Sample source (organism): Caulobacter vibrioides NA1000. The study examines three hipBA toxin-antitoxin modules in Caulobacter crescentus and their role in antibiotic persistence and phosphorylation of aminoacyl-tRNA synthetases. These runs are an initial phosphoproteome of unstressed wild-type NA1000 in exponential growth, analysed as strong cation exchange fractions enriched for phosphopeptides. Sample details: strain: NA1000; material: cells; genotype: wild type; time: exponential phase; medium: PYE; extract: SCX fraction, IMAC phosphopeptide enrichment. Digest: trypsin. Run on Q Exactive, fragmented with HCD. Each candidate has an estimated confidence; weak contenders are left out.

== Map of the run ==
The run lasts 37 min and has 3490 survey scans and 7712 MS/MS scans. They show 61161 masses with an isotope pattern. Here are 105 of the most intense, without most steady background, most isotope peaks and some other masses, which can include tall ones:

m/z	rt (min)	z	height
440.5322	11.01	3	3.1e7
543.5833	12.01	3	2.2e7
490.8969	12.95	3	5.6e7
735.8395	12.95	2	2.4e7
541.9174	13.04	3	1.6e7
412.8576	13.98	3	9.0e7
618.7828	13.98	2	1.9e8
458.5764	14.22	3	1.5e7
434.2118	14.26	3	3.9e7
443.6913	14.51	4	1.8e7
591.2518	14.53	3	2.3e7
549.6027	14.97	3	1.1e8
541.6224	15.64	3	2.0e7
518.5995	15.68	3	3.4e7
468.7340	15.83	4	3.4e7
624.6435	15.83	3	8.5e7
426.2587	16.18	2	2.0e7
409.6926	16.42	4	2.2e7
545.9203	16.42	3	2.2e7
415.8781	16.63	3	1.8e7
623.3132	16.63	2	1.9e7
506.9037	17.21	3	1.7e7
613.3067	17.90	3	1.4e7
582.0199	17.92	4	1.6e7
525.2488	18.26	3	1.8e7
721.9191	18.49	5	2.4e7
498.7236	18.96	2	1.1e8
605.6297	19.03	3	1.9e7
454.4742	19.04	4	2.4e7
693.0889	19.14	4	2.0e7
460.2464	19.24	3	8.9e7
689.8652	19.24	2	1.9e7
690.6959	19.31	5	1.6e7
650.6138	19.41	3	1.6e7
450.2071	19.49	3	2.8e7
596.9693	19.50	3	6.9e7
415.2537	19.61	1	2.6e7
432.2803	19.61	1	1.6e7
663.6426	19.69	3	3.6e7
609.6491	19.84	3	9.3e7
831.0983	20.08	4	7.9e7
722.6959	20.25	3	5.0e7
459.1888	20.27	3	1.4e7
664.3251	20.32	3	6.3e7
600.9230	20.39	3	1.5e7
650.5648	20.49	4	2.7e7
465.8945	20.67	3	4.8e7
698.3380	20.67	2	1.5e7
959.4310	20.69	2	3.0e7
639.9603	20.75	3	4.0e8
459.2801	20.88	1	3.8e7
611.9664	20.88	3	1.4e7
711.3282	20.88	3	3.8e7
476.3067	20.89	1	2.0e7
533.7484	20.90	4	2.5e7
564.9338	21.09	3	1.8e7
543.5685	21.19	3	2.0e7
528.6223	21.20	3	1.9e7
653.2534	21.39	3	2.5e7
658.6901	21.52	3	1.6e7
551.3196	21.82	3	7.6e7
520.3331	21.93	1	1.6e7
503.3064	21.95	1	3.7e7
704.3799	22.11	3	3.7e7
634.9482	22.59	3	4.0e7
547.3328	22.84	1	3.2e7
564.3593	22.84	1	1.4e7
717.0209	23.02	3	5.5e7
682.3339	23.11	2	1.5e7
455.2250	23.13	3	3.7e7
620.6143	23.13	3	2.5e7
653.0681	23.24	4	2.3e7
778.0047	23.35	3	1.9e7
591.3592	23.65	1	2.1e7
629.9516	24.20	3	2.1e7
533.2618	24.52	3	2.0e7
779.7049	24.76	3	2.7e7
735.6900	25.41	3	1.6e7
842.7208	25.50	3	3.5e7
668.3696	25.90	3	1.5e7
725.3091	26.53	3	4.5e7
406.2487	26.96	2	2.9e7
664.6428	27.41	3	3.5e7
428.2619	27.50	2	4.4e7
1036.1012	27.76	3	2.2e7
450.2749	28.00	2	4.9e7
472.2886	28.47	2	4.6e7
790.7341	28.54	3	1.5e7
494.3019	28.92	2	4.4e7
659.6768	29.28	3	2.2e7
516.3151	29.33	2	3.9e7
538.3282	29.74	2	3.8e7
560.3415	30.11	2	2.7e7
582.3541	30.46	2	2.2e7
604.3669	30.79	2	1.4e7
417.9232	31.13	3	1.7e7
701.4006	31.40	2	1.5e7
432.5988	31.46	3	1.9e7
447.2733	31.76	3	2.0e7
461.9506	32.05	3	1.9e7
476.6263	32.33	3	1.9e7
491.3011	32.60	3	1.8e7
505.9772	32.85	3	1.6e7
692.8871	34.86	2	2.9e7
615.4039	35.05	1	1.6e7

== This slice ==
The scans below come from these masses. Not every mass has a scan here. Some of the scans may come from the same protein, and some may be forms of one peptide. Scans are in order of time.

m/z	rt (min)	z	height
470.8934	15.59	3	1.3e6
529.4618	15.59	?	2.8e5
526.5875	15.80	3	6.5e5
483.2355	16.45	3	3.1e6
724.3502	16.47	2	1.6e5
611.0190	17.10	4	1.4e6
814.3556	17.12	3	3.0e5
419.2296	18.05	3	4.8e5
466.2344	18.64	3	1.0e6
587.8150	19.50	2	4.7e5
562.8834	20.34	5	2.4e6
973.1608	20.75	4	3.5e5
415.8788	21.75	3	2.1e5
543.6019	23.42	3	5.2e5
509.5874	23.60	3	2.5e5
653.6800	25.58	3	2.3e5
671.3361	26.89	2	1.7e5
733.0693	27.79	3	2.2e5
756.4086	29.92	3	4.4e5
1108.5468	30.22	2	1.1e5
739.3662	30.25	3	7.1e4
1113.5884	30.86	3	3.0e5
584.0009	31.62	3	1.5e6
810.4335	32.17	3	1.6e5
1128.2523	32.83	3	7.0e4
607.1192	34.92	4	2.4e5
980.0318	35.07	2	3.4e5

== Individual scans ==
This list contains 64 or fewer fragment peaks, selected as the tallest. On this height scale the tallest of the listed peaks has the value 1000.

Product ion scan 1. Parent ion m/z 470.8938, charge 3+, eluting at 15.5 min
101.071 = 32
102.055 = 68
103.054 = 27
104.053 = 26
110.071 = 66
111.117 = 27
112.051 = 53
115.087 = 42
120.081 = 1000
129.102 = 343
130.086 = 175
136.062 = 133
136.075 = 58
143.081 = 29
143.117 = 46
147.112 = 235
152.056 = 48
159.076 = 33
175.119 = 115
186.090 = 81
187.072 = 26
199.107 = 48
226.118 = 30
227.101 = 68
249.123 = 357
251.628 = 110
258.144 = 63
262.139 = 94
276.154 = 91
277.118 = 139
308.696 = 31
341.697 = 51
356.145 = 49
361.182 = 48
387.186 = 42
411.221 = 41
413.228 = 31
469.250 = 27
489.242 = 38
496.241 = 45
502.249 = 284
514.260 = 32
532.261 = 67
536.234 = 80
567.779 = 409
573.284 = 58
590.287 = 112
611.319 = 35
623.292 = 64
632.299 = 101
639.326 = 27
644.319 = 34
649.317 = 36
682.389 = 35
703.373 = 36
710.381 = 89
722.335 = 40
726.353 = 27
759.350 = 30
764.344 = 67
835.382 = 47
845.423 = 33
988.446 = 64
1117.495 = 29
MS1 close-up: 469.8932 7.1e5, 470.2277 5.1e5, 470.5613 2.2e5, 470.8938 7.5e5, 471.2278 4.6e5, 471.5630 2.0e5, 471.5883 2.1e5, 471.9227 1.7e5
Top hit: FEAGQRPESFDK, probability 0.99
Protein: Putative phosphoribosylaminoimidazole-succinocarboxamide synthase 2 (purC2, Q9A3G2)
Assigned peaks:
m/z 101.071: Imm-Q
m/z 102.055: Imm-E
m/z 120.081: Imm-F
m/z 129.102: y1-H2O
m/z 130.086: y1-NH3
m/z 147.112: y1
m/z 199.107: int. PE-CO
m/z 227.101: int. PE
m/z 249.123: a2
m/z 262.139: y2
m/z 277.118: b2
m/z 413.228: int. AGQR
m/z 496.241: y4
m/z 532.261: y9 2+
m/z 567.779: y10 2+
m/z 623.292: y11-H2O 2+
m/z 632.299: y11 2+
m/z 722.335: y6
Another precursor seems to contribute: LERDPVITQADR (3+, m/z 471.59): y1 175.119, y3 361.182, y4 489.242, b4 514.260, y5 590.287, y6 703.373, b6 710.381

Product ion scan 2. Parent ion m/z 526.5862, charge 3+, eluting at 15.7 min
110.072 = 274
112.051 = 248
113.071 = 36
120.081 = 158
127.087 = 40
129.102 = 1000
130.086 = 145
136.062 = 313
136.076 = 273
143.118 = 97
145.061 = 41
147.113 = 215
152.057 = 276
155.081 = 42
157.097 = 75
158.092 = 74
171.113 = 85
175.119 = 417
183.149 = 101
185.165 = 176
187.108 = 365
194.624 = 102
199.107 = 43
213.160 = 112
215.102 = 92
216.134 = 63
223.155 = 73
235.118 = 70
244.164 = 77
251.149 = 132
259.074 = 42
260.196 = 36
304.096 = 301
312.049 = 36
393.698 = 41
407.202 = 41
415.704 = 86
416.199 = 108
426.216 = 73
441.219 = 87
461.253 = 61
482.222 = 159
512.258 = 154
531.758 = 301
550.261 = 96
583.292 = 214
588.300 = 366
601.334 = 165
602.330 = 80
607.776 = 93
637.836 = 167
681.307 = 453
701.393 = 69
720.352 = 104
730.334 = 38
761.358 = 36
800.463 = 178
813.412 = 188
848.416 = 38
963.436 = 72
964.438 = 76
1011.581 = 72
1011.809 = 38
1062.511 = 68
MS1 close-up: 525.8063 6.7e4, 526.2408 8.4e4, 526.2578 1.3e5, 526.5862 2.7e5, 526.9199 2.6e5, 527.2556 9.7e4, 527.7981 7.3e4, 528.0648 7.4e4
Top hit: DGMVIVDQHAAHER, probability 0.99
Protein: DNA mismatch repair protein MutL (mutL, B8H173)
Assigned peaks:
m/z 110.072: Imm-H
m/z 145.061: a2
m/z 158.092: y1-NH3
m/z 175.119: y1
m/z 304.096: b3
m/z 415.704: y7-H2O 2+
m/z 416.199: y7-NH3 2+
m/z 441.219: y3
m/z 482.222: y8 2+
m/z 512.258: y4
m/z 531.758: y9 2+
m/z 583.292: y5
m/z 588.300: y10 2+
m/z 637.836: y11 2+
m/z 720.352: y6
m/z 730.334: b7
m/z 848.416: y7
m/z 963.436: y8
m/z 964.438: y8 isotope
m/z 1062.511: y9

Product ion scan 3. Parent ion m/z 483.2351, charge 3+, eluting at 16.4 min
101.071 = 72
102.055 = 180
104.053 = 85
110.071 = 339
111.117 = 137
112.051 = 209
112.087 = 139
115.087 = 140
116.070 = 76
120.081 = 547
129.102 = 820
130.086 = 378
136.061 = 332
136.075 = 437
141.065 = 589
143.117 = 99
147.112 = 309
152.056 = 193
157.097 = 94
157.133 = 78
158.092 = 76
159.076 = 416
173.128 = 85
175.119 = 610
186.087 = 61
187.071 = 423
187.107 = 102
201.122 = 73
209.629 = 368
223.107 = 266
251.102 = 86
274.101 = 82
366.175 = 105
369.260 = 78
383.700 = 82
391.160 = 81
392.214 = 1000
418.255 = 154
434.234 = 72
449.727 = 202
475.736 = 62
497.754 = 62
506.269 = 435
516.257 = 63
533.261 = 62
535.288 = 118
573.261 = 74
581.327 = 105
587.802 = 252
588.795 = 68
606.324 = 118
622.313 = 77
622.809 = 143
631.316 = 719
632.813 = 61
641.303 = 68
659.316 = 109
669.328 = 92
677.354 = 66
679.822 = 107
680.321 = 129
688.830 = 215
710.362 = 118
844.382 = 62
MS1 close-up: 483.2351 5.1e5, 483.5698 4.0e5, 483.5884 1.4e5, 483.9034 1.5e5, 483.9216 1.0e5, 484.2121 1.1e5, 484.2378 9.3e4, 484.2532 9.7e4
Top hit: ADSYIDHIDSRR, probability 0.99
Protein: Ferrichrome-iron receptor (CCNA_01856, A0A0H3C999)
Assigned peaks:
m/z 110.071: Imm-H
m/z 112.087: Imm-R-NH3
m/z 136.075: Imm-Y
m/z 158.092: y1-NH3
m/z 159.076: a2
m/z 175.119: y1
m/z 187.071: b2
m/z 209.629: y3 2+
m/z 223.107: int. SY-CO
m/z 251.102: int. SY
m/z 274.101: b3
m/z 366.175: int. IDH
m/z 383.700: y6-NH3 2+
m/z 392.214: y6 2+
m/z 418.255: y3
m/z 449.727: y7 2+
m/z 497.754: y8-NH3 2+
m/z 506.269: y8 2+
m/z 587.802: y9 2+
m/z 622.313: y10-H2O 2+
m/z 622.809: y10-NH3 2+
m/z 631.316: y10 2+
m/z 679.822: y11-H2O 2+
m/z 680.321: y11-NH3 2+
m/z 688.830: y11 2+

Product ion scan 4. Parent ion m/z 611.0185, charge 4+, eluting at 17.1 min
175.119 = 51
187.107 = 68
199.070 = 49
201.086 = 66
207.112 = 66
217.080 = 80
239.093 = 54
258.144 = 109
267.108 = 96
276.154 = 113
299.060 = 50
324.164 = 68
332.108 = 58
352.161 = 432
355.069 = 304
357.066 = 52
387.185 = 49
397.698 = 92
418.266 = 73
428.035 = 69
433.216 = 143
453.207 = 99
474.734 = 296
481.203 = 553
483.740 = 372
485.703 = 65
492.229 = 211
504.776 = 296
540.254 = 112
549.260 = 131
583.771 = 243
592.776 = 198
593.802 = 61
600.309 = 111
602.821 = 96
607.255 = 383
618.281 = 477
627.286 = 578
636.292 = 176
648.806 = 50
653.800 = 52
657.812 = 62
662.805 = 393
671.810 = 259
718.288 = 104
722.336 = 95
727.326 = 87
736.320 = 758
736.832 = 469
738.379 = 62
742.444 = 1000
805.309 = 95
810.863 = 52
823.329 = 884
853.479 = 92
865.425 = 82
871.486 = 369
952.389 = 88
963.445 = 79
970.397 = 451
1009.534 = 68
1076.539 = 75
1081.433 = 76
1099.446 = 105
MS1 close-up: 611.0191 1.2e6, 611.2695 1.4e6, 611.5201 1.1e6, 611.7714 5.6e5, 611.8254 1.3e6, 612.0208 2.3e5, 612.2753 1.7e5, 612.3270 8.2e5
Top hit: TGRDGIHGATMSSAEFSEDSEEK, probability 0.99
Protein: Phosphoribosylformylglycinamidine synthase subunit PurL (purL, Q9A5F0)
Assigned peaks:
m/z 199.070: int. SE-H2O
m/z 201.086: int. AE
m/z 217.080: int. SE
m/z 258.144: y2-H2O
m/z 276.154: y2
m/z 332.108: int. SED
m/z 387.185: y3-H2O
m/z 397.698: b8 2+
m/z 433.216: b9 2+
m/z 474.734: b10-H2O 2+
m/z 483.740: b10 2+
m/z 485.703: y8 2+
m/z 492.229: y4
m/z 549.260: b11 2+
m/z 583.771: b12-H2O 2+
m/z 592.776: b12 2+
m/z 600.309: b6
m/z 607.255: y5
m/z 627.286: b13-H2O 2+
m/z 636.292: b13 2+
m/z 662.805: b14-H2O 2+
m/z 671.810: b14 2+
m/z 718.288: y6-H2O
m/z 727.326: b15-H2O 2+
m/z 823.329: y7
m/z 865.425: b9
m/z 952.389: y8-H2O
m/z 970.397: y8
m/z 1081.433: y9-H2O
m/z 1099.446: y9

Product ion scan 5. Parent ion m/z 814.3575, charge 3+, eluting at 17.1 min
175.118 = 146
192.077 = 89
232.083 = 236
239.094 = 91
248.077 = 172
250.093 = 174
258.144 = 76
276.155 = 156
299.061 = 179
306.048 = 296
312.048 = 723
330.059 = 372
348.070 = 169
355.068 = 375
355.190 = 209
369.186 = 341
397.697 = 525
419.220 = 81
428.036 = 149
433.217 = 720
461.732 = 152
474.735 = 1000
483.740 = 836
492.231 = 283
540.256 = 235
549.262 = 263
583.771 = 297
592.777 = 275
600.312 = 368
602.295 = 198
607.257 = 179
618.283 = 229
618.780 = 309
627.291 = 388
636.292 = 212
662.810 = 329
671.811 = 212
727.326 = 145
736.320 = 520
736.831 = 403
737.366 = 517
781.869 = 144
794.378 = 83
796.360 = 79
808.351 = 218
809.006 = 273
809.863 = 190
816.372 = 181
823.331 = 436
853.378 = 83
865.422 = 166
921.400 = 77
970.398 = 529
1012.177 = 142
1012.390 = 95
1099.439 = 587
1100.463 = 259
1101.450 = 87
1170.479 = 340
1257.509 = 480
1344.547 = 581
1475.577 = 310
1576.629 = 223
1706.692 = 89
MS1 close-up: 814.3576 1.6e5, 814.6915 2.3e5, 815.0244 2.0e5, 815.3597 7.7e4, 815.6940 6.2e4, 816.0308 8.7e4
The same neutral mass as scan 4, in a different charge state and at about the same time. The peaks in common include that scan's b13 2+, b14 2+, y2, y4, y5, y7, y8 and y9.
Top hit: TGRDGIHGATMSSAEFSEDSEEK, probability 0.99
Protein: Phosphoribosylformylglycinamidine synthase subunit PurL (purL, Q9A5F0)
Assigned peaks:
m/z 258.144: y2-H2O
m/z 276.155: y2
m/z 369.186: b7 2+
m/z 397.697: b8 2+
m/z 433.217: b9 2+
m/z 474.735: b10-H2O 2+
m/z 483.740: b10 2+
m/z 492.231: y4
m/z 540.256: b11-H2O 2+
m/z 549.262: b11 2+
m/z 583.771: b12-H2O 2+
m/z 592.777: b12 2+
m/z 600.312: b6
m/z 607.257: y5
m/z 627.291: b13-H2O 2+
m/z 636.292: b13 2+
m/z 662.810: b14-H2O 2+
m/z 671.811: b14 2+
m/z 727.326: b15-H2O 2+
m/z 737.366: b7
m/z 808.351: precursor-H2O 3+
m/z 809.863: b16 2+
m/z 823.331: y7
m/z 853.378: b17 2+
m/z 865.422: b9
m/z 970.398: y8
m/z 1099.439: y9
m/z 1170.479: y10
m/z 1257.509: y11
m/z 1344.547: y12
m/z 1475.577: y13
m/z 1576.629: y14

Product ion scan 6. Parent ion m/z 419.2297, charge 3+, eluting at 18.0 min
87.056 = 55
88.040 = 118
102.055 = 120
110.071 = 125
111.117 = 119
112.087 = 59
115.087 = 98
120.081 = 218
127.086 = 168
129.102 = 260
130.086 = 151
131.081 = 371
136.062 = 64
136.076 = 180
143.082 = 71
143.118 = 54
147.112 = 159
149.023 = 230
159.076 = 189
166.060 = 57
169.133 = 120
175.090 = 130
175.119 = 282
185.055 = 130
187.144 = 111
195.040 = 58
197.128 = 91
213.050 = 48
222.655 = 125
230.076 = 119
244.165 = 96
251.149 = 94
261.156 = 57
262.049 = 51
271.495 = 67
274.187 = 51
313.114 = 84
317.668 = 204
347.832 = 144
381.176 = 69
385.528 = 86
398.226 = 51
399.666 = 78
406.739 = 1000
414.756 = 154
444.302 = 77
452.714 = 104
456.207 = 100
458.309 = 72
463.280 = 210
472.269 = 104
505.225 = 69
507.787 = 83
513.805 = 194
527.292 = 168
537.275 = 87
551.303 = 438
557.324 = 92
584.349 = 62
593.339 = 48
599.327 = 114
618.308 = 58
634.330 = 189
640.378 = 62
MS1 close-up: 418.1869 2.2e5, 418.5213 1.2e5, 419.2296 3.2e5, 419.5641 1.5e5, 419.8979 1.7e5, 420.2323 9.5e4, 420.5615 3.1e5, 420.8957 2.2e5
Top hit: DNTLPVGDRLR, probability 0.99
Protein: Ferrichrome-iron receptor (CCNA_01856, A0A0H3C999)
Assigned peaks:
m/z 87.056: Imm-N
m/z 88.040: a1
m/z 112.087: Imm-R-NH3
m/z 175.119: y1
m/z 213.050: b2-NH3
m/z 222.655: y3 2+
m/z 230.076: b2
m/z 313.114: b3-H2O
m/z 398.226: y7-NH3 2+
m/z 406.739: y7 2+
m/z 444.302: y3
m/z 463.280: y8 2+
m/z 513.805: y9 2+
m/z 599.327: y5-NH3

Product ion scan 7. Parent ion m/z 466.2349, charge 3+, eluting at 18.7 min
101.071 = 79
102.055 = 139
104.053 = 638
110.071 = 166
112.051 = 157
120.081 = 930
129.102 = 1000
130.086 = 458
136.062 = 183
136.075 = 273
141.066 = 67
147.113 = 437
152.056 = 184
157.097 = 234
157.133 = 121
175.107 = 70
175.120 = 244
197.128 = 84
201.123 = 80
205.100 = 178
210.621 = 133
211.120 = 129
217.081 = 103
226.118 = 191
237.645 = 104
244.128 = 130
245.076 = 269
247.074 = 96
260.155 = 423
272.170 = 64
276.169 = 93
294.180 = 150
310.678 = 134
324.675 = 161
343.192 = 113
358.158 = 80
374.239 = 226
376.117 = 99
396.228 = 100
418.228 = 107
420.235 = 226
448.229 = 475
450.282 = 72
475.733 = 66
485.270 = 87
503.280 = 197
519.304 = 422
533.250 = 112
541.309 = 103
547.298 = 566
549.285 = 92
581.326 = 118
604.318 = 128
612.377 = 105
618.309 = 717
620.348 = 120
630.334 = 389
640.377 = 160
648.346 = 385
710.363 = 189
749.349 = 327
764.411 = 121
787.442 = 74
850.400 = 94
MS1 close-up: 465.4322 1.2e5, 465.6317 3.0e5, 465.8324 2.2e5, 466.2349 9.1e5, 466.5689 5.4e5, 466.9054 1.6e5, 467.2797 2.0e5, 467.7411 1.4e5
Top hit: ARGYVTMDELNK, probability 0.99
Protein: RNA polymerase sigma factor RpoD (rpoD, P52324)
Assigned peaks:
m/z 102.055: Imm-E
m/z 104.053: Imm-M
m/z 129.102: y1-H2O
m/z 130.086: y1-NH3
m/z 136.075: Imm-Y
m/z 147.113: y1
m/z 201.123: int. VT
m/z 211.120: b2-NH3
m/z 217.081: int. DE-CO
m/z 244.128: y2-NH3
m/z 245.076: int. DE
m/z 247.074: int. MD
m/z 324.675: b6 2+
m/z 358.158: int. DEL
m/z 374.239: y3
m/z 376.117: int. MDE
m/z 420.235: a4
m/z 448.229: b4
m/z 485.270: y4-H2O
m/z 503.280: y4
m/z 519.304: a5
m/z 547.298: b5
m/z 618.309: y5
m/z 620.348: a6
m/z 630.334: b6-H2O
m/z 648.346: b6
m/z 749.349: y6
m/z 850.400: y7

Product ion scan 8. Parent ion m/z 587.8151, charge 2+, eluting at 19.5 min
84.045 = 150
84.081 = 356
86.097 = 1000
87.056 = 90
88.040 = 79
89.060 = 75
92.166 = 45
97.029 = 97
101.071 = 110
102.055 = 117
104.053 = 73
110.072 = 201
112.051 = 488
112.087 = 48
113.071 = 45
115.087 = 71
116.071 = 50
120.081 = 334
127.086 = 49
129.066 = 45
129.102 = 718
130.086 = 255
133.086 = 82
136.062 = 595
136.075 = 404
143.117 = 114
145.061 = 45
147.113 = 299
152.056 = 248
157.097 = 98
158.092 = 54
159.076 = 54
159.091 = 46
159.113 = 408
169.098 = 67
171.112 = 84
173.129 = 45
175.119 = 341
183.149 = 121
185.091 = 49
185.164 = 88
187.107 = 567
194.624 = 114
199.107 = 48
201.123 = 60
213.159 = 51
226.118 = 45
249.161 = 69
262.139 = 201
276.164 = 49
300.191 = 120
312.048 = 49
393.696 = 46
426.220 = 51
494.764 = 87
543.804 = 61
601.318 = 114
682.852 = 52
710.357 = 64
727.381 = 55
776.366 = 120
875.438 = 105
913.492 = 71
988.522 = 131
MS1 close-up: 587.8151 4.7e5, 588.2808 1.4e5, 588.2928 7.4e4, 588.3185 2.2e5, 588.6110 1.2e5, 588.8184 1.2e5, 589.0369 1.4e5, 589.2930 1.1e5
Top hit: SVLVWRGDDK, probability 0.99
Protein: Acylamino-acid-releasing enzyme (CCNA_01100, A0A0H3C6H0)
Assigned peaks:
m/z 84.081: Imm-K-NH3
m/z 86.097: Imm-L/I
m/z 88.040: Imm-D
m/z 112.087: Imm-R-NH3
m/z 129.102: y1-H2O
m/z 130.086: y1-NH3
m/z 147.113: y1
m/z 159.091: Imm-W
m/z 159.113: a2
m/z 169.098: b2-H2O
m/z 187.107: b2
m/z 262.139: y2
m/z 300.191: b3
m/z 494.764: y8 2+
m/z 776.366: y6
m/z 875.438: y7
m/z 913.492: b8
m/z 988.522: y8

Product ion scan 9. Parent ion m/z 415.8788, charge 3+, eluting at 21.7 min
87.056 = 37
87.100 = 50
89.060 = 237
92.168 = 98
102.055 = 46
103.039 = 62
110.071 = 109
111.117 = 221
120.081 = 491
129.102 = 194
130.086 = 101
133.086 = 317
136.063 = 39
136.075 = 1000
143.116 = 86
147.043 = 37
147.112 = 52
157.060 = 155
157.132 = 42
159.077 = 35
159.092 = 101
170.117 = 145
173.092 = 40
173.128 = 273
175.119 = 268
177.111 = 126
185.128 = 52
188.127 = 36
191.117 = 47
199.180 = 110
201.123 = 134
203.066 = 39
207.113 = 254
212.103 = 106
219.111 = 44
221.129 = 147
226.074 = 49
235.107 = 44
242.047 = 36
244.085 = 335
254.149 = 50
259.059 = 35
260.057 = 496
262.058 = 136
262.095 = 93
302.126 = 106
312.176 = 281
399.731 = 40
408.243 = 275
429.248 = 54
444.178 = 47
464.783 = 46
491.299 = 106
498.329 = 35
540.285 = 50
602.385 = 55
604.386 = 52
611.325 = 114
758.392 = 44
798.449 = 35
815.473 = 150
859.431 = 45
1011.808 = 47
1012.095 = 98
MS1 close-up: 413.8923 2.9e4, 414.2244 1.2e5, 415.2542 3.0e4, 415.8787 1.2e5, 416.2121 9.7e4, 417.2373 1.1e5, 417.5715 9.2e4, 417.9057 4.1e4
Top hit: SDIATFAIDHR, probability 0.99
Protein: TonB-dependent receptor (CCNA_00028, A0A0H3C5S7)
Assigned peaks:
m/z 110.071: Imm-H
m/z 120.081: Imm-F
m/z 175.119: y1
m/z 203.066: b2
m/z 312.176: y2
m/z 540.285: y4
m/z 611.325: y5
m/z 758.392: y6
m/z 859.431: y7

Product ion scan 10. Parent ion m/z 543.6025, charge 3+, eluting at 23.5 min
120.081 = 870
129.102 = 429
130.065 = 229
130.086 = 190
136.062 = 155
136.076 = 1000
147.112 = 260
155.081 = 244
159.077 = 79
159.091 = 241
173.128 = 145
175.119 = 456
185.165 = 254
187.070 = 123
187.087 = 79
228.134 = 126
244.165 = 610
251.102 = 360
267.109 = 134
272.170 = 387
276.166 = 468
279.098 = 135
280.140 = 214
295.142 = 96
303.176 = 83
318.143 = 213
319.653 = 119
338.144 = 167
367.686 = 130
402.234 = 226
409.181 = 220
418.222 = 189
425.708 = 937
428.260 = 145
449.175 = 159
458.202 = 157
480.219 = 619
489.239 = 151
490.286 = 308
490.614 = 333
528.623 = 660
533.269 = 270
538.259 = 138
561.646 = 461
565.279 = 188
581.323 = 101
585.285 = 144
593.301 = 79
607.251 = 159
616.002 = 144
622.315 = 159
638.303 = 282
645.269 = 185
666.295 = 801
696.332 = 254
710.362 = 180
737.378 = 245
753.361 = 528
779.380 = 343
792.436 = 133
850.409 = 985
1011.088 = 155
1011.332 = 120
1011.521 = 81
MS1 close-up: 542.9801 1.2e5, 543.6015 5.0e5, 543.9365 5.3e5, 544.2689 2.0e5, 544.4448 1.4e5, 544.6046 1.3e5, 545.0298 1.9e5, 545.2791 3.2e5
Top hit: AAHEAWLPGYMSAPK, probability 0.99
Protein: Phosphoribosylformylglycinamidine synthase subunit PurL (purL, Q9A5F0)
Assigned peaks:
m/z 129.102: y1-H2O
m/z 130.086: y1-NH3
m/z 136.076: Imm-Y
m/z 147.112: y1
m/z 155.081: int. PG
m/z 159.077: int. SA
m/z 159.091: Imm-W
m/z 244.165: y2
m/z 267.109: int. HE
m/z 280.140: b3
m/z 318.143: int. PGY
m/z 338.144: int. AHE
m/z 402.234: y4
m/z 409.181: b4
m/z 425.708: y8 2+
m/z 480.219: b5
m/z 533.269: y5
m/z 607.251: int. PGYMSA
m/z 638.303: a6
m/z 666.295: b6
m/z 696.332: y6
m/z 753.361: y7
m/z 779.380: b7
m/z 850.409: y8

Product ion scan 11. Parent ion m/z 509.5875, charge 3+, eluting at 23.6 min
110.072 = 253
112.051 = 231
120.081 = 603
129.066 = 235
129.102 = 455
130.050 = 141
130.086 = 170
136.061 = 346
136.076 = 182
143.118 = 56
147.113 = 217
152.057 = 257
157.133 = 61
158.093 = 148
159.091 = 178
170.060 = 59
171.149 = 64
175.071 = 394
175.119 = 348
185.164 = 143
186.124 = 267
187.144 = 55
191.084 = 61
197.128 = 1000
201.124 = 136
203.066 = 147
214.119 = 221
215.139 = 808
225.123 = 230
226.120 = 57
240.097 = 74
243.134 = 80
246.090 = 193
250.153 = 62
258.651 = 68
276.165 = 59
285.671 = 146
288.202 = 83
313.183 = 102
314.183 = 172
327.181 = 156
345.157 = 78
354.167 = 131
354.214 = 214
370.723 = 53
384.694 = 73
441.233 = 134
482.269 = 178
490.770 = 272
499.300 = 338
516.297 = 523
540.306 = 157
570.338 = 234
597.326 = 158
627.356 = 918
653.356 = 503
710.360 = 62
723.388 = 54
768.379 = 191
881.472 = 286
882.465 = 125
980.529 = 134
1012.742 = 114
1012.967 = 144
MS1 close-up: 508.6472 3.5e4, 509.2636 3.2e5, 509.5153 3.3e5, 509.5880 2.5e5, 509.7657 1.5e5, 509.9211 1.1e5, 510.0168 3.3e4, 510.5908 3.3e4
Top hit: DSMNVVLDHPMIR, probability 0.99
Protein: Acylamino-acid-releasing enzyme (CCNA_01100, A0A0H3C6H0)
Assigned peaks:
m/z 110.072: Imm-H
m/z 158.093: y1-NH3
m/z 175.071: a2
m/z 175.119: y1
m/z 203.066: b2
m/z 258.651: y4 2+
m/z 288.202: y2
m/z 327.181: y5 2+
m/z 345.157: int. MNV
m/z 384.694: y6 2+
m/z 441.233: y7 2+
m/z 490.770: y8 2+
m/z 516.297: y4
m/z 540.306: y9 2+
m/z 597.326: y10 2+
m/z 653.356: y5
m/z 768.379: y6
m/z 881.472: y7
m/z 980.529: y8

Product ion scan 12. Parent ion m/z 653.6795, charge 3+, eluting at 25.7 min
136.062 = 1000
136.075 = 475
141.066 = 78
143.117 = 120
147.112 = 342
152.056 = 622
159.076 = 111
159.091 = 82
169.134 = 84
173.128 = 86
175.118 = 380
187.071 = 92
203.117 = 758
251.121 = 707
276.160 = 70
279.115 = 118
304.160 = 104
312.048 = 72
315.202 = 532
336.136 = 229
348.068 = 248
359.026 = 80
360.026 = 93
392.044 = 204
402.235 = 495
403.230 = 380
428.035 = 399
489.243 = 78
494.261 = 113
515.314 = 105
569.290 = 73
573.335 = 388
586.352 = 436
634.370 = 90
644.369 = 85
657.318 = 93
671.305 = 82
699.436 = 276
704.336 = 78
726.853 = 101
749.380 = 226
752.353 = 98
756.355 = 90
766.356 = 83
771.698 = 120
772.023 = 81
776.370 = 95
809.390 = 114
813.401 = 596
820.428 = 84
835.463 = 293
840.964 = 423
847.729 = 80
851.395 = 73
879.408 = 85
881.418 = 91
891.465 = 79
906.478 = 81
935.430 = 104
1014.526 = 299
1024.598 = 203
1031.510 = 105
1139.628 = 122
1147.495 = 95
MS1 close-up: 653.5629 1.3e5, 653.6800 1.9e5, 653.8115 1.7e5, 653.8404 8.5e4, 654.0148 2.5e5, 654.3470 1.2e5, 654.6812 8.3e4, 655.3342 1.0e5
Top hit: FMGADGIKDPDLIAISPAK, probability 0.99
Protein: Acylamino-acid-releasing enzyme (CCNA_01100, A0A0H3C6H0)
Assigned peaks:
m/z 147.112: y1
m/z 251.121: a2
m/z 279.115: b2
m/z 315.202: y3
m/z 336.136: b3
m/z 402.235: y4
m/z 515.314: y5
m/z 586.352: y6
m/z 634.370: y12 2+
m/z 699.436: y7
m/z 840.964: y17 2+
m/z 906.478: y18 2+
m/z 935.430: b9
m/z 1024.598: y10
m/z 1139.628: y11
m/z 1147.495: b11

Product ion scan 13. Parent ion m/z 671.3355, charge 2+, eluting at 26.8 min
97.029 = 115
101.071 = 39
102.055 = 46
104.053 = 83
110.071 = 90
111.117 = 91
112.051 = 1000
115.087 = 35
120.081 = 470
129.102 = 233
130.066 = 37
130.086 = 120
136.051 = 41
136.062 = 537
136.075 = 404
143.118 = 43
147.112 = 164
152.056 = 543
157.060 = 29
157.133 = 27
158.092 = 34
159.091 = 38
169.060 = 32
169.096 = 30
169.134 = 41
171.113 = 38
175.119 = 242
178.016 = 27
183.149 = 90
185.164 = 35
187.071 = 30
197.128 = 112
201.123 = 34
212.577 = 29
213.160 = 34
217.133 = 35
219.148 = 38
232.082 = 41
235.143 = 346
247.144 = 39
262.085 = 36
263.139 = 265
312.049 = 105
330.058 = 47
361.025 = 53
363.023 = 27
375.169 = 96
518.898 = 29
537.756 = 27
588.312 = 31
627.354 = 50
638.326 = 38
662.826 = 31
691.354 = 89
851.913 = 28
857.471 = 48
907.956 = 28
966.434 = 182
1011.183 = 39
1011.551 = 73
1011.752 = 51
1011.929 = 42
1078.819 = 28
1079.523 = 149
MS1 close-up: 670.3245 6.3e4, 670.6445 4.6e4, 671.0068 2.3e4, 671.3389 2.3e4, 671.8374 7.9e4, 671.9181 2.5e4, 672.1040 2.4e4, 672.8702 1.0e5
Top hit: no peptide assigned

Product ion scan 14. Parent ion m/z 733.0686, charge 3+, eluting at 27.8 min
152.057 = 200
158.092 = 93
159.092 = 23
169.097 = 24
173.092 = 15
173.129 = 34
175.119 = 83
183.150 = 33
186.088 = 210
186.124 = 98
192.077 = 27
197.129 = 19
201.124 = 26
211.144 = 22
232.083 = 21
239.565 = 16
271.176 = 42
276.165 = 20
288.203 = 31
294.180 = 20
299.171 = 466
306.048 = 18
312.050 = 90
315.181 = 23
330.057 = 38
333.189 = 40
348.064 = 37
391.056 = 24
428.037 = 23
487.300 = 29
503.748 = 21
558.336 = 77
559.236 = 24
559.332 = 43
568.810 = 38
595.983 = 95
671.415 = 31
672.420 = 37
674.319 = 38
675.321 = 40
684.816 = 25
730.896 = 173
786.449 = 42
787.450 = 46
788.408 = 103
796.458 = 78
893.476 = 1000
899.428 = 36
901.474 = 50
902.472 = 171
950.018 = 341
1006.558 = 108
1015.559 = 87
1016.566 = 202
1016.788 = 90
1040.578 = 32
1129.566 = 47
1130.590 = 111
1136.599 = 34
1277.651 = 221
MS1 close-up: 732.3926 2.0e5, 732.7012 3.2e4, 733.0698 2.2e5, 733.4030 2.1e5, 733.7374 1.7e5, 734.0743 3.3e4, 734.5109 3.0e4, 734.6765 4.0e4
Top hit: NAILPIDAAIQSNLRETTTR, probability 0.90
Protein: RNA polymerase sigma factor RpoD (rpoD, P52324)
Assigned peaks:
m/z 158.092: a2
m/z 175.119: y1
m/z 183.150: int. LP-CO
m/z 186.088: b2
m/z 211.144: int. LP
m/z 271.176: a3
m/z 276.165: y2
m/z 299.171: b3
m/z 730.896: y13 2+
m/z 788.408: y14 2+
m/z 893.476: y16 2+
m/z 950.018: y17 2+
m/z 1006.558: y18 2+

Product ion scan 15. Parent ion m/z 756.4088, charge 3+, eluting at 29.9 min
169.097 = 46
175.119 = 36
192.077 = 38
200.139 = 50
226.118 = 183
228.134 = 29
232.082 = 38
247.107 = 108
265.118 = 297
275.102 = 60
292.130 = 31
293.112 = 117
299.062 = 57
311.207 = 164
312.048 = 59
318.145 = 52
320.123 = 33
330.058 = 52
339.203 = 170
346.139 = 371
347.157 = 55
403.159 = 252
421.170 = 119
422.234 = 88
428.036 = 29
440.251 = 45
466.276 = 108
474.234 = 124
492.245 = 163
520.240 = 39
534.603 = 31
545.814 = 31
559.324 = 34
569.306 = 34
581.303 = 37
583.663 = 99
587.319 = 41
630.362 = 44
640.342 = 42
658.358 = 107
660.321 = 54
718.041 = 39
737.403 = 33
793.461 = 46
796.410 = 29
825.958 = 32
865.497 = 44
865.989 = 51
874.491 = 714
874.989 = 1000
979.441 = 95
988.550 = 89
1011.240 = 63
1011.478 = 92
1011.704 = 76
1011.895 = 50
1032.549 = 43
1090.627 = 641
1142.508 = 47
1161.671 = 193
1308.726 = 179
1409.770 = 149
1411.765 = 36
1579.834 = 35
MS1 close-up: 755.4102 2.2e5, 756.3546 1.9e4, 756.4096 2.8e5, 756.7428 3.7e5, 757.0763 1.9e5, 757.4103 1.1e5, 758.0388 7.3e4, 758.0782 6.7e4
Top hit: EYAGVPAGLTFAPSLVIDRYK, probability 0.99
Protein: Ferrichrome-iron receptor (CCNA_01856, A0A0H3C999)
Assigned peaks:
m/z 169.097: int. PA
m/z 226.118: int. PAG
m/z 228.134: int. AGV
m/z 265.118: a2
m/z 275.102: b2-H2O
m/z 292.130: int. YAG
m/z 293.112: b2
m/z 339.203: int. PAGL
m/z 346.139: b3-H2O
m/z 403.159: b4-H2O
m/z 421.170: b4
m/z 440.251: int. PAGLT
m/z 466.276: y3
m/z 492.245: a5
m/z 520.240: b5
m/z 545.814: y9 2+
m/z 581.303: y4
m/z 587.319: int. PAGLTF
m/z 793.461: y6
m/z 825.958: y15 2+
m/z 874.491: y16 2+
m/z 874.989: y16 2+ isotope
m/z 1090.627: y9
m/z 1161.671: y10
m/z 1308.726: y11
m/z 1409.770: y12

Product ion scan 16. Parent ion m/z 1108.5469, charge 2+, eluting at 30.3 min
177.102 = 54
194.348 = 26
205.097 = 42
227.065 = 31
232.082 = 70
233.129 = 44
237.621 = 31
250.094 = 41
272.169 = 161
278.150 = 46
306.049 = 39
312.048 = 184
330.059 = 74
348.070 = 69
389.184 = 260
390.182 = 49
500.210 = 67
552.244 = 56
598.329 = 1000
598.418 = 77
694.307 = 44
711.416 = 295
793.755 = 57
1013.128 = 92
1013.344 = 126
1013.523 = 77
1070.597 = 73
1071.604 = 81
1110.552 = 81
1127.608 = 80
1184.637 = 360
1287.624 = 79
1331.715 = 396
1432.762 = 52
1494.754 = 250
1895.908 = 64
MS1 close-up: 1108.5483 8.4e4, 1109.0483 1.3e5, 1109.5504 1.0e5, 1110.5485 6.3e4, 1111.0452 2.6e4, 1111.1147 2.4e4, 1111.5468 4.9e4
Top hit: GFEPYQYFGGPYVIPTQPR, probability 0.99
Protein: Ferrichrome-iron receptor (CCNA_01856, A0A0H3C999)
Assigned peaks:
m/z 177.102: a2
m/z 205.097: b2
m/z 272.169: y2
m/z 552.244: int. PYQY
m/z 598.329: y5
m/z 711.416: y6
m/z 1070.597: y9
m/z 1071.604: y9 isotope
m/z 1127.608: y10
m/z 1184.637: y11
m/z 1331.715: y12
m/z 1494.754: y13

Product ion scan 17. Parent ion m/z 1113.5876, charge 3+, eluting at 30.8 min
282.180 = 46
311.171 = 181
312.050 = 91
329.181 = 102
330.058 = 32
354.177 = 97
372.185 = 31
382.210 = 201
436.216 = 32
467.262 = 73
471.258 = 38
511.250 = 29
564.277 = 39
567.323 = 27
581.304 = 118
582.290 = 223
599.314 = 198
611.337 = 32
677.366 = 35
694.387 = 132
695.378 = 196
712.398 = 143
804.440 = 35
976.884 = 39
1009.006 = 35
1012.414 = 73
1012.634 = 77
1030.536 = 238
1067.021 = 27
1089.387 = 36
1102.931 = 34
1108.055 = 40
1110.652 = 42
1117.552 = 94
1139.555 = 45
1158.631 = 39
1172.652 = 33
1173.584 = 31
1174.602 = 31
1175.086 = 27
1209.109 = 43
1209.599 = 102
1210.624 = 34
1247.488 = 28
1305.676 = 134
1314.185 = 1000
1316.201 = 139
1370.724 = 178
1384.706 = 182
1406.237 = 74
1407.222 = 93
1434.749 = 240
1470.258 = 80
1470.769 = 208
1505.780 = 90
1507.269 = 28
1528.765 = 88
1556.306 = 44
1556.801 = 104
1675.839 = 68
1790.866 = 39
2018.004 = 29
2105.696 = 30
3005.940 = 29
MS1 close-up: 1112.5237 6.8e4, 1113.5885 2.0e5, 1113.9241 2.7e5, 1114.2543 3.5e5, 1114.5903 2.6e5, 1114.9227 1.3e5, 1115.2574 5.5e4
Top hit: NLTAAGALPIAITDNLNFGSPEKPETMGQIVR, probability 0.99
Protein: Phosphoribosylformylglycinamidine synthase subunit PurL (purL, Q9A5F0)
Assigned peaks:
m/z 282.180: int. ALP
m/z 311.171: b3-H2O
m/z 329.181: b3
m/z 382.210: b4-H2O
m/z 471.258: b5
m/z 511.250: b6-NH3
m/z 581.304: b7-H2O
m/z 582.290: b7-NH3
m/z 599.314: b7
m/z 611.337: int. PIAITD
m/z 694.387: b8-H2O
m/z 695.378: b8-NH3
m/z 712.398: b8
m/z 804.440: y7
m/z 1009.006: y18 2+
m/z 1030.536: y9
m/z 1108.055: y20-H2O 2+
m/z 1158.631: y10
m/z 1173.584: y21 2+
m/z 1209.109: y22 2+
m/z 1305.676: y24-NH3 2+
m/z 1314.185: y24 2+
m/z 1370.724: y25 2+
m/z 1384.706: y12
m/z 1406.237: y26 2+
m/z 1434.749: y27 2+
m/z 1470.258: y28 2+
m/z 1470.769: y28 2+ isotope
m/z 1505.780: y29 2+
m/z 1528.765: y14
m/z 1556.306: y30 2+
m/z 1556.801: y30 2+ isotope
m/z 1675.839: y15

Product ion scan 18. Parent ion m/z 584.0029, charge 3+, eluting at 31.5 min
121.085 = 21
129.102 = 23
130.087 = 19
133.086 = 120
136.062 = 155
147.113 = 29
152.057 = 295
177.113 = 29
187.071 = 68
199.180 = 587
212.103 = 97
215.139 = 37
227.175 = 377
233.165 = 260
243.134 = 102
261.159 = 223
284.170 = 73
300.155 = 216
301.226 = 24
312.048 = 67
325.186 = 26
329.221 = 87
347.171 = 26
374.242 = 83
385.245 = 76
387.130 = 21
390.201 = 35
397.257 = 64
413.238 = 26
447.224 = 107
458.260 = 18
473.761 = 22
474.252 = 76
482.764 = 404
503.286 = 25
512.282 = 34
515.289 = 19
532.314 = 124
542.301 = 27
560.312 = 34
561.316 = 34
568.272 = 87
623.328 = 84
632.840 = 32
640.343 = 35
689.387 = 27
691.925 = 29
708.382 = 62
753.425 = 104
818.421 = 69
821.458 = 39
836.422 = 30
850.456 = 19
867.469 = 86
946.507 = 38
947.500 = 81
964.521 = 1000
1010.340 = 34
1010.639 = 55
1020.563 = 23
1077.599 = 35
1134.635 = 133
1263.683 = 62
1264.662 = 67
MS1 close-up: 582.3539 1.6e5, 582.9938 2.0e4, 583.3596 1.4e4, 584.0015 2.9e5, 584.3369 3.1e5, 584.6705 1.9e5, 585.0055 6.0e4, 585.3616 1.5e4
Top hit: ILFLEGLPNLQDLHK, probability 0.99
Protein: Bacterioferritin (CCNA_03371, A0A0H3CC54)
Assigned peaks:
m/z 129.102: y1-H2O
m/z 130.087: y1-NH3
m/z 147.113: y1
m/z 187.071: int. EG
m/z 199.180: a2
m/z 212.103: int. PN
m/z 215.139: int. LE-CO
m/z 227.175: b2
m/z 233.165: int. LF-CO
m/z 243.134: int. LE
m/z 261.159: int. LF
m/z 284.170: y2
m/z 300.155: int. LEG
m/z 325.186: int. LPN
m/z 374.242: b3
m/z 390.201: int. FLE
m/z 397.257: y3
m/z 413.238: int. LEGL
m/z 447.224: int. FLEG
m/z 473.761: y8-H2O 2+
m/z 474.252: y8-NH3 2+
m/z 482.764: y8 2+
m/z 503.286: int. LFLE
m/z 512.282: y4
m/z 568.272: int. PNLQD
m/z 623.328: y11-H2O 2+
m/z 640.343: y5
m/z 753.425: y6
m/z 867.469: y7
m/z 946.507: y8-H2O
m/z 947.500: y8-NH3
m/z 964.521: y8
m/z 1077.599: y9
m/z 1134.635: y10
m/z 1263.683: y11

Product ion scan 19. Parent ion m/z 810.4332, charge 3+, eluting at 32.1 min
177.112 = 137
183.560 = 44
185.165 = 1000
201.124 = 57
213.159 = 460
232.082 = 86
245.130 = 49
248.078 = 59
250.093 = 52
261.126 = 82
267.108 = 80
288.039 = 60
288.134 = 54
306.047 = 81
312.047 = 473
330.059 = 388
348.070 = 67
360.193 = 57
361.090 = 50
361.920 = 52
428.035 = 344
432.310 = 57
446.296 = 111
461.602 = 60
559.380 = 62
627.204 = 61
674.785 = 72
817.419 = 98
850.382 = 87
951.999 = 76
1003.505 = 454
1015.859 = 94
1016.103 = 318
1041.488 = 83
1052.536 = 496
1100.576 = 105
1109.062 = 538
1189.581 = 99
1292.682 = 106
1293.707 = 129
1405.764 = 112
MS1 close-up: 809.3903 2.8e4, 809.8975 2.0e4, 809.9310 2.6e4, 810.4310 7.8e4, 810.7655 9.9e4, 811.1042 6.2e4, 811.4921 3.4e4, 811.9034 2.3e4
Top hit: VILSDTEEHIDFLETQLSLVK, probability 0.60
Protein: Bacterioferritin (CCNA_03371, A0A0H3CC54), if the peptide is right
Assigned peaks:
m/z 185.165: a2
m/z 213.159: b2
m/z 446.296: y4
m/z 559.380: y5
m/z 1109.062: y19 2+

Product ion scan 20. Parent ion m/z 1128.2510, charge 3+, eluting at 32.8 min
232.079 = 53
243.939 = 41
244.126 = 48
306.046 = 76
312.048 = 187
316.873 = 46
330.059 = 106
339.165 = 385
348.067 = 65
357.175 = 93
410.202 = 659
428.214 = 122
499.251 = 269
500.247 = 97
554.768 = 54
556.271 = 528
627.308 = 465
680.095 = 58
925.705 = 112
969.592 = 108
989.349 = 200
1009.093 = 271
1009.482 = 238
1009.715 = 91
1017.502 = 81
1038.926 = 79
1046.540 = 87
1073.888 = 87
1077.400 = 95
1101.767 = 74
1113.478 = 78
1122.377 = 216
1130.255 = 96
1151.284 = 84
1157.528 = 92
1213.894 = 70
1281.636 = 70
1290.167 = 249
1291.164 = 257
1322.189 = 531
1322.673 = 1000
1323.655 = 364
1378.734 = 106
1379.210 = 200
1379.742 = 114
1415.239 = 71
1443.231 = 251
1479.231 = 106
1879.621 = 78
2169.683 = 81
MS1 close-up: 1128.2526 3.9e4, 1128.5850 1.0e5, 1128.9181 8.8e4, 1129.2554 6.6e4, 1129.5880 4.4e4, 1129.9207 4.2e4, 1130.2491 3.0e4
Top hit: (fo)-NLTAAGALPIAITDNLNFGSPEKPETM(ox)GQIVR, probability 0.40
Protein: Phosphoribosylformylglycinamidine synthase subunit PurL (purL, Q9A5F0), if the peptide is right
Assigned peaks:
m/z 339.165: b3-H2O
m/z 357.175: b3
m/z 410.202: b4-H2O
m/z 428.214: b4
m/z 499.251: b5
m/z 556.271: b6
m/z 627.308: b7
m/z 1046.540: y9
m/z 1322.189: y24 2+
m/z 1323.655: b26-H2O 2+
m/z 1378.734: y25 2+

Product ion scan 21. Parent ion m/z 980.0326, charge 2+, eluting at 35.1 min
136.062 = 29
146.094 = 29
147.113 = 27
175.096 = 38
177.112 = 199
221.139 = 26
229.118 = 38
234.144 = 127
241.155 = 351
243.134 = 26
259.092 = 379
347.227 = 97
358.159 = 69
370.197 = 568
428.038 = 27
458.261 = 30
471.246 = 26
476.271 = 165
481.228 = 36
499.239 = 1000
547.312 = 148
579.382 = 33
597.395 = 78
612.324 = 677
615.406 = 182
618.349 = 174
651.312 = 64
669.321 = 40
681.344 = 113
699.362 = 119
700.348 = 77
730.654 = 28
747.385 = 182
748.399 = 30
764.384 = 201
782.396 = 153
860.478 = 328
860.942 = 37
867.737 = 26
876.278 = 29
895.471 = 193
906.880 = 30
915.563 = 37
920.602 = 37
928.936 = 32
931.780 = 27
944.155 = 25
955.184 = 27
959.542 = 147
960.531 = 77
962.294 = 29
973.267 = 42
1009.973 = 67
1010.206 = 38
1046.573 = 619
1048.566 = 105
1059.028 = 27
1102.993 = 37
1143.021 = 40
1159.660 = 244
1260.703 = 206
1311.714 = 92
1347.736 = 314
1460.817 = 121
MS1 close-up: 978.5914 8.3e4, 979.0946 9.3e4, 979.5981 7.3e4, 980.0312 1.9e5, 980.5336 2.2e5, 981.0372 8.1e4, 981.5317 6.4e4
Top hit: (fo)-LVEELSTLSVLEAAELSK, probability 0.90
Protein: Large ribosomal subunit protein bL12 (rplL, B8GZW2)
Assigned peaks:
m/z 147.113: y1
m/z 229.118: int. VE
m/z 234.144: y2
m/z 241.155: b2
m/z 243.134: int. EL
m/z 259.092: int. EE
m/z 347.227: y3
m/z 358.159: int. VEE
m/z 370.197: b3
m/z 458.261: y4-H2O
m/z 471.246: a4
m/z 476.271: y4
m/z 481.228: b4-H2O
m/z 499.239: b4
m/z 547.312: y5
m/z 612.324: b5
m/z 618.349: y6
m/z 681.344: b6-H2O
m/z 699.362: b6
m/z 747.385: y7
m/z 782.396: b7-H2O
m/z 860.478: y8
m/z 895.471: b8-H2O
m/z 959.542: y9
m/z 1046.573: y10
m/z 1159.660: y11
m/z 1260.703: y12
m/z 1347.736: y13
m/z 1460.817: y14

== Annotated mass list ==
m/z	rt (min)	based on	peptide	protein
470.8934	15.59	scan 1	FEAGQRPESFDK	purC2
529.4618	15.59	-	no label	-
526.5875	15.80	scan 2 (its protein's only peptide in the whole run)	DGMVIVDQHAAHER	mutL (rests on one peptide)
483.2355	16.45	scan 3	ADSYIDHIDSRR	Ferrichrome-iron receptor (A0A0H3C999)
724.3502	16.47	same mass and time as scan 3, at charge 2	ADSYIDHIDSRR	Ferrichrome-iron receptor (A0A0H3C999)
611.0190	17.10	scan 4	TGRDGIHGATMSSAEFSEDSEEK	purL
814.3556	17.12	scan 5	TGRDGIHGATMSSAEFSEDSEEK	purL
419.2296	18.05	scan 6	DNTLPVGDRLR	Ferrichrome-iron receptor (A0A0H3C999)
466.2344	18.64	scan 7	ARGYVTMDELNK	rpoD
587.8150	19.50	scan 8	SVLVWRGDDK	Acylamino-acid-releasing enzyme (A0A0H3C6H0)
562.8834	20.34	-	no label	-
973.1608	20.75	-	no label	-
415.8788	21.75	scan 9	SDIATFAIDHR	TonB-dependent receptor (A0A0H3C5S7)
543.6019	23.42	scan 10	AAHEAWLPGYMSAPK	purL
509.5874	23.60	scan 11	DSMNVVLDHPMIR	Acylamino-acid-releasing enzyme (A0A0H3C6H0)
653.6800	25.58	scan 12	FMGADGIKDPDLIAISPAK	Acylamino-acid-releasing enzyme (A0A0H3C6H0)
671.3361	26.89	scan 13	no label	-
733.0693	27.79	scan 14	NAILPIDAAIQSNLRETTTR	rpoD
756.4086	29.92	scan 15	EYAGVPAGLTFAPSLVIDRYK	Ferrichrome-iron receptor (A0A0H3C999)
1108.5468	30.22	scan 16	GFEPYQYFGGPYVIPTQPR	Ferrichrome-iron receptor (A0A0H3C999)
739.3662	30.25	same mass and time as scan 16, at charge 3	GFEPYQYFGGPYVIPTQPR	Ferrichrome-iron receptor (A0A0H3C999)
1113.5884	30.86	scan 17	NLTAAGALPIAITDNLNFGSPEKPETMGQIVR	purL
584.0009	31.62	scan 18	ILFLEGLPNLQDLHK	Bacterioferritin (A0A0H3CC54)
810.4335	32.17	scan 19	VILSDTEEHIDFLETQLSLVK (uncertain)	Bacterioferritin (A0A0H3CC54), if the peptide is right
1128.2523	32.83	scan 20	(fo)-NLTAAGALPIAITDNLNFGSPEKPETM(ox)GQIVR (only a guess)	purL, if the peptide is right
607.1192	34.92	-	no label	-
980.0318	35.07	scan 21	(fo)-LVEELSTLSVLEAAELSK	rplL

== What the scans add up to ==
- Scans 3, 6, 15 and 16: 4 peptides of Ferrichrome-iron receptor (CCNA_01856, A0A0H3C999). These scans cover residues 250-261, 291-311, 618-628 and 704-722 of its 732 residues.
- Scans 4, 5, 10 and 17: 3 peptides of Phosphoribosylformylglycinamidine synthase subunit PurL (purL, Q9A5F0). These scans cover residues 216-238, 485-516 and 724-738 of its 739 residues. Scan 20 may belong here too.
- Scans 7 and 14: 2 peptides of RNA polymerase sigma factor RpoD (rpoD, P52324). These scans cover residues 38-49 and 566-585 of its 652 residues.
- Scans 8, 11 and 12: 3 peptides of Acylamino-acid-releasing enzyme (CCNA_01100, A0A0H3C6H0). These scans cover residues 132-144, 247-256 and 549-567 of its 642 residues.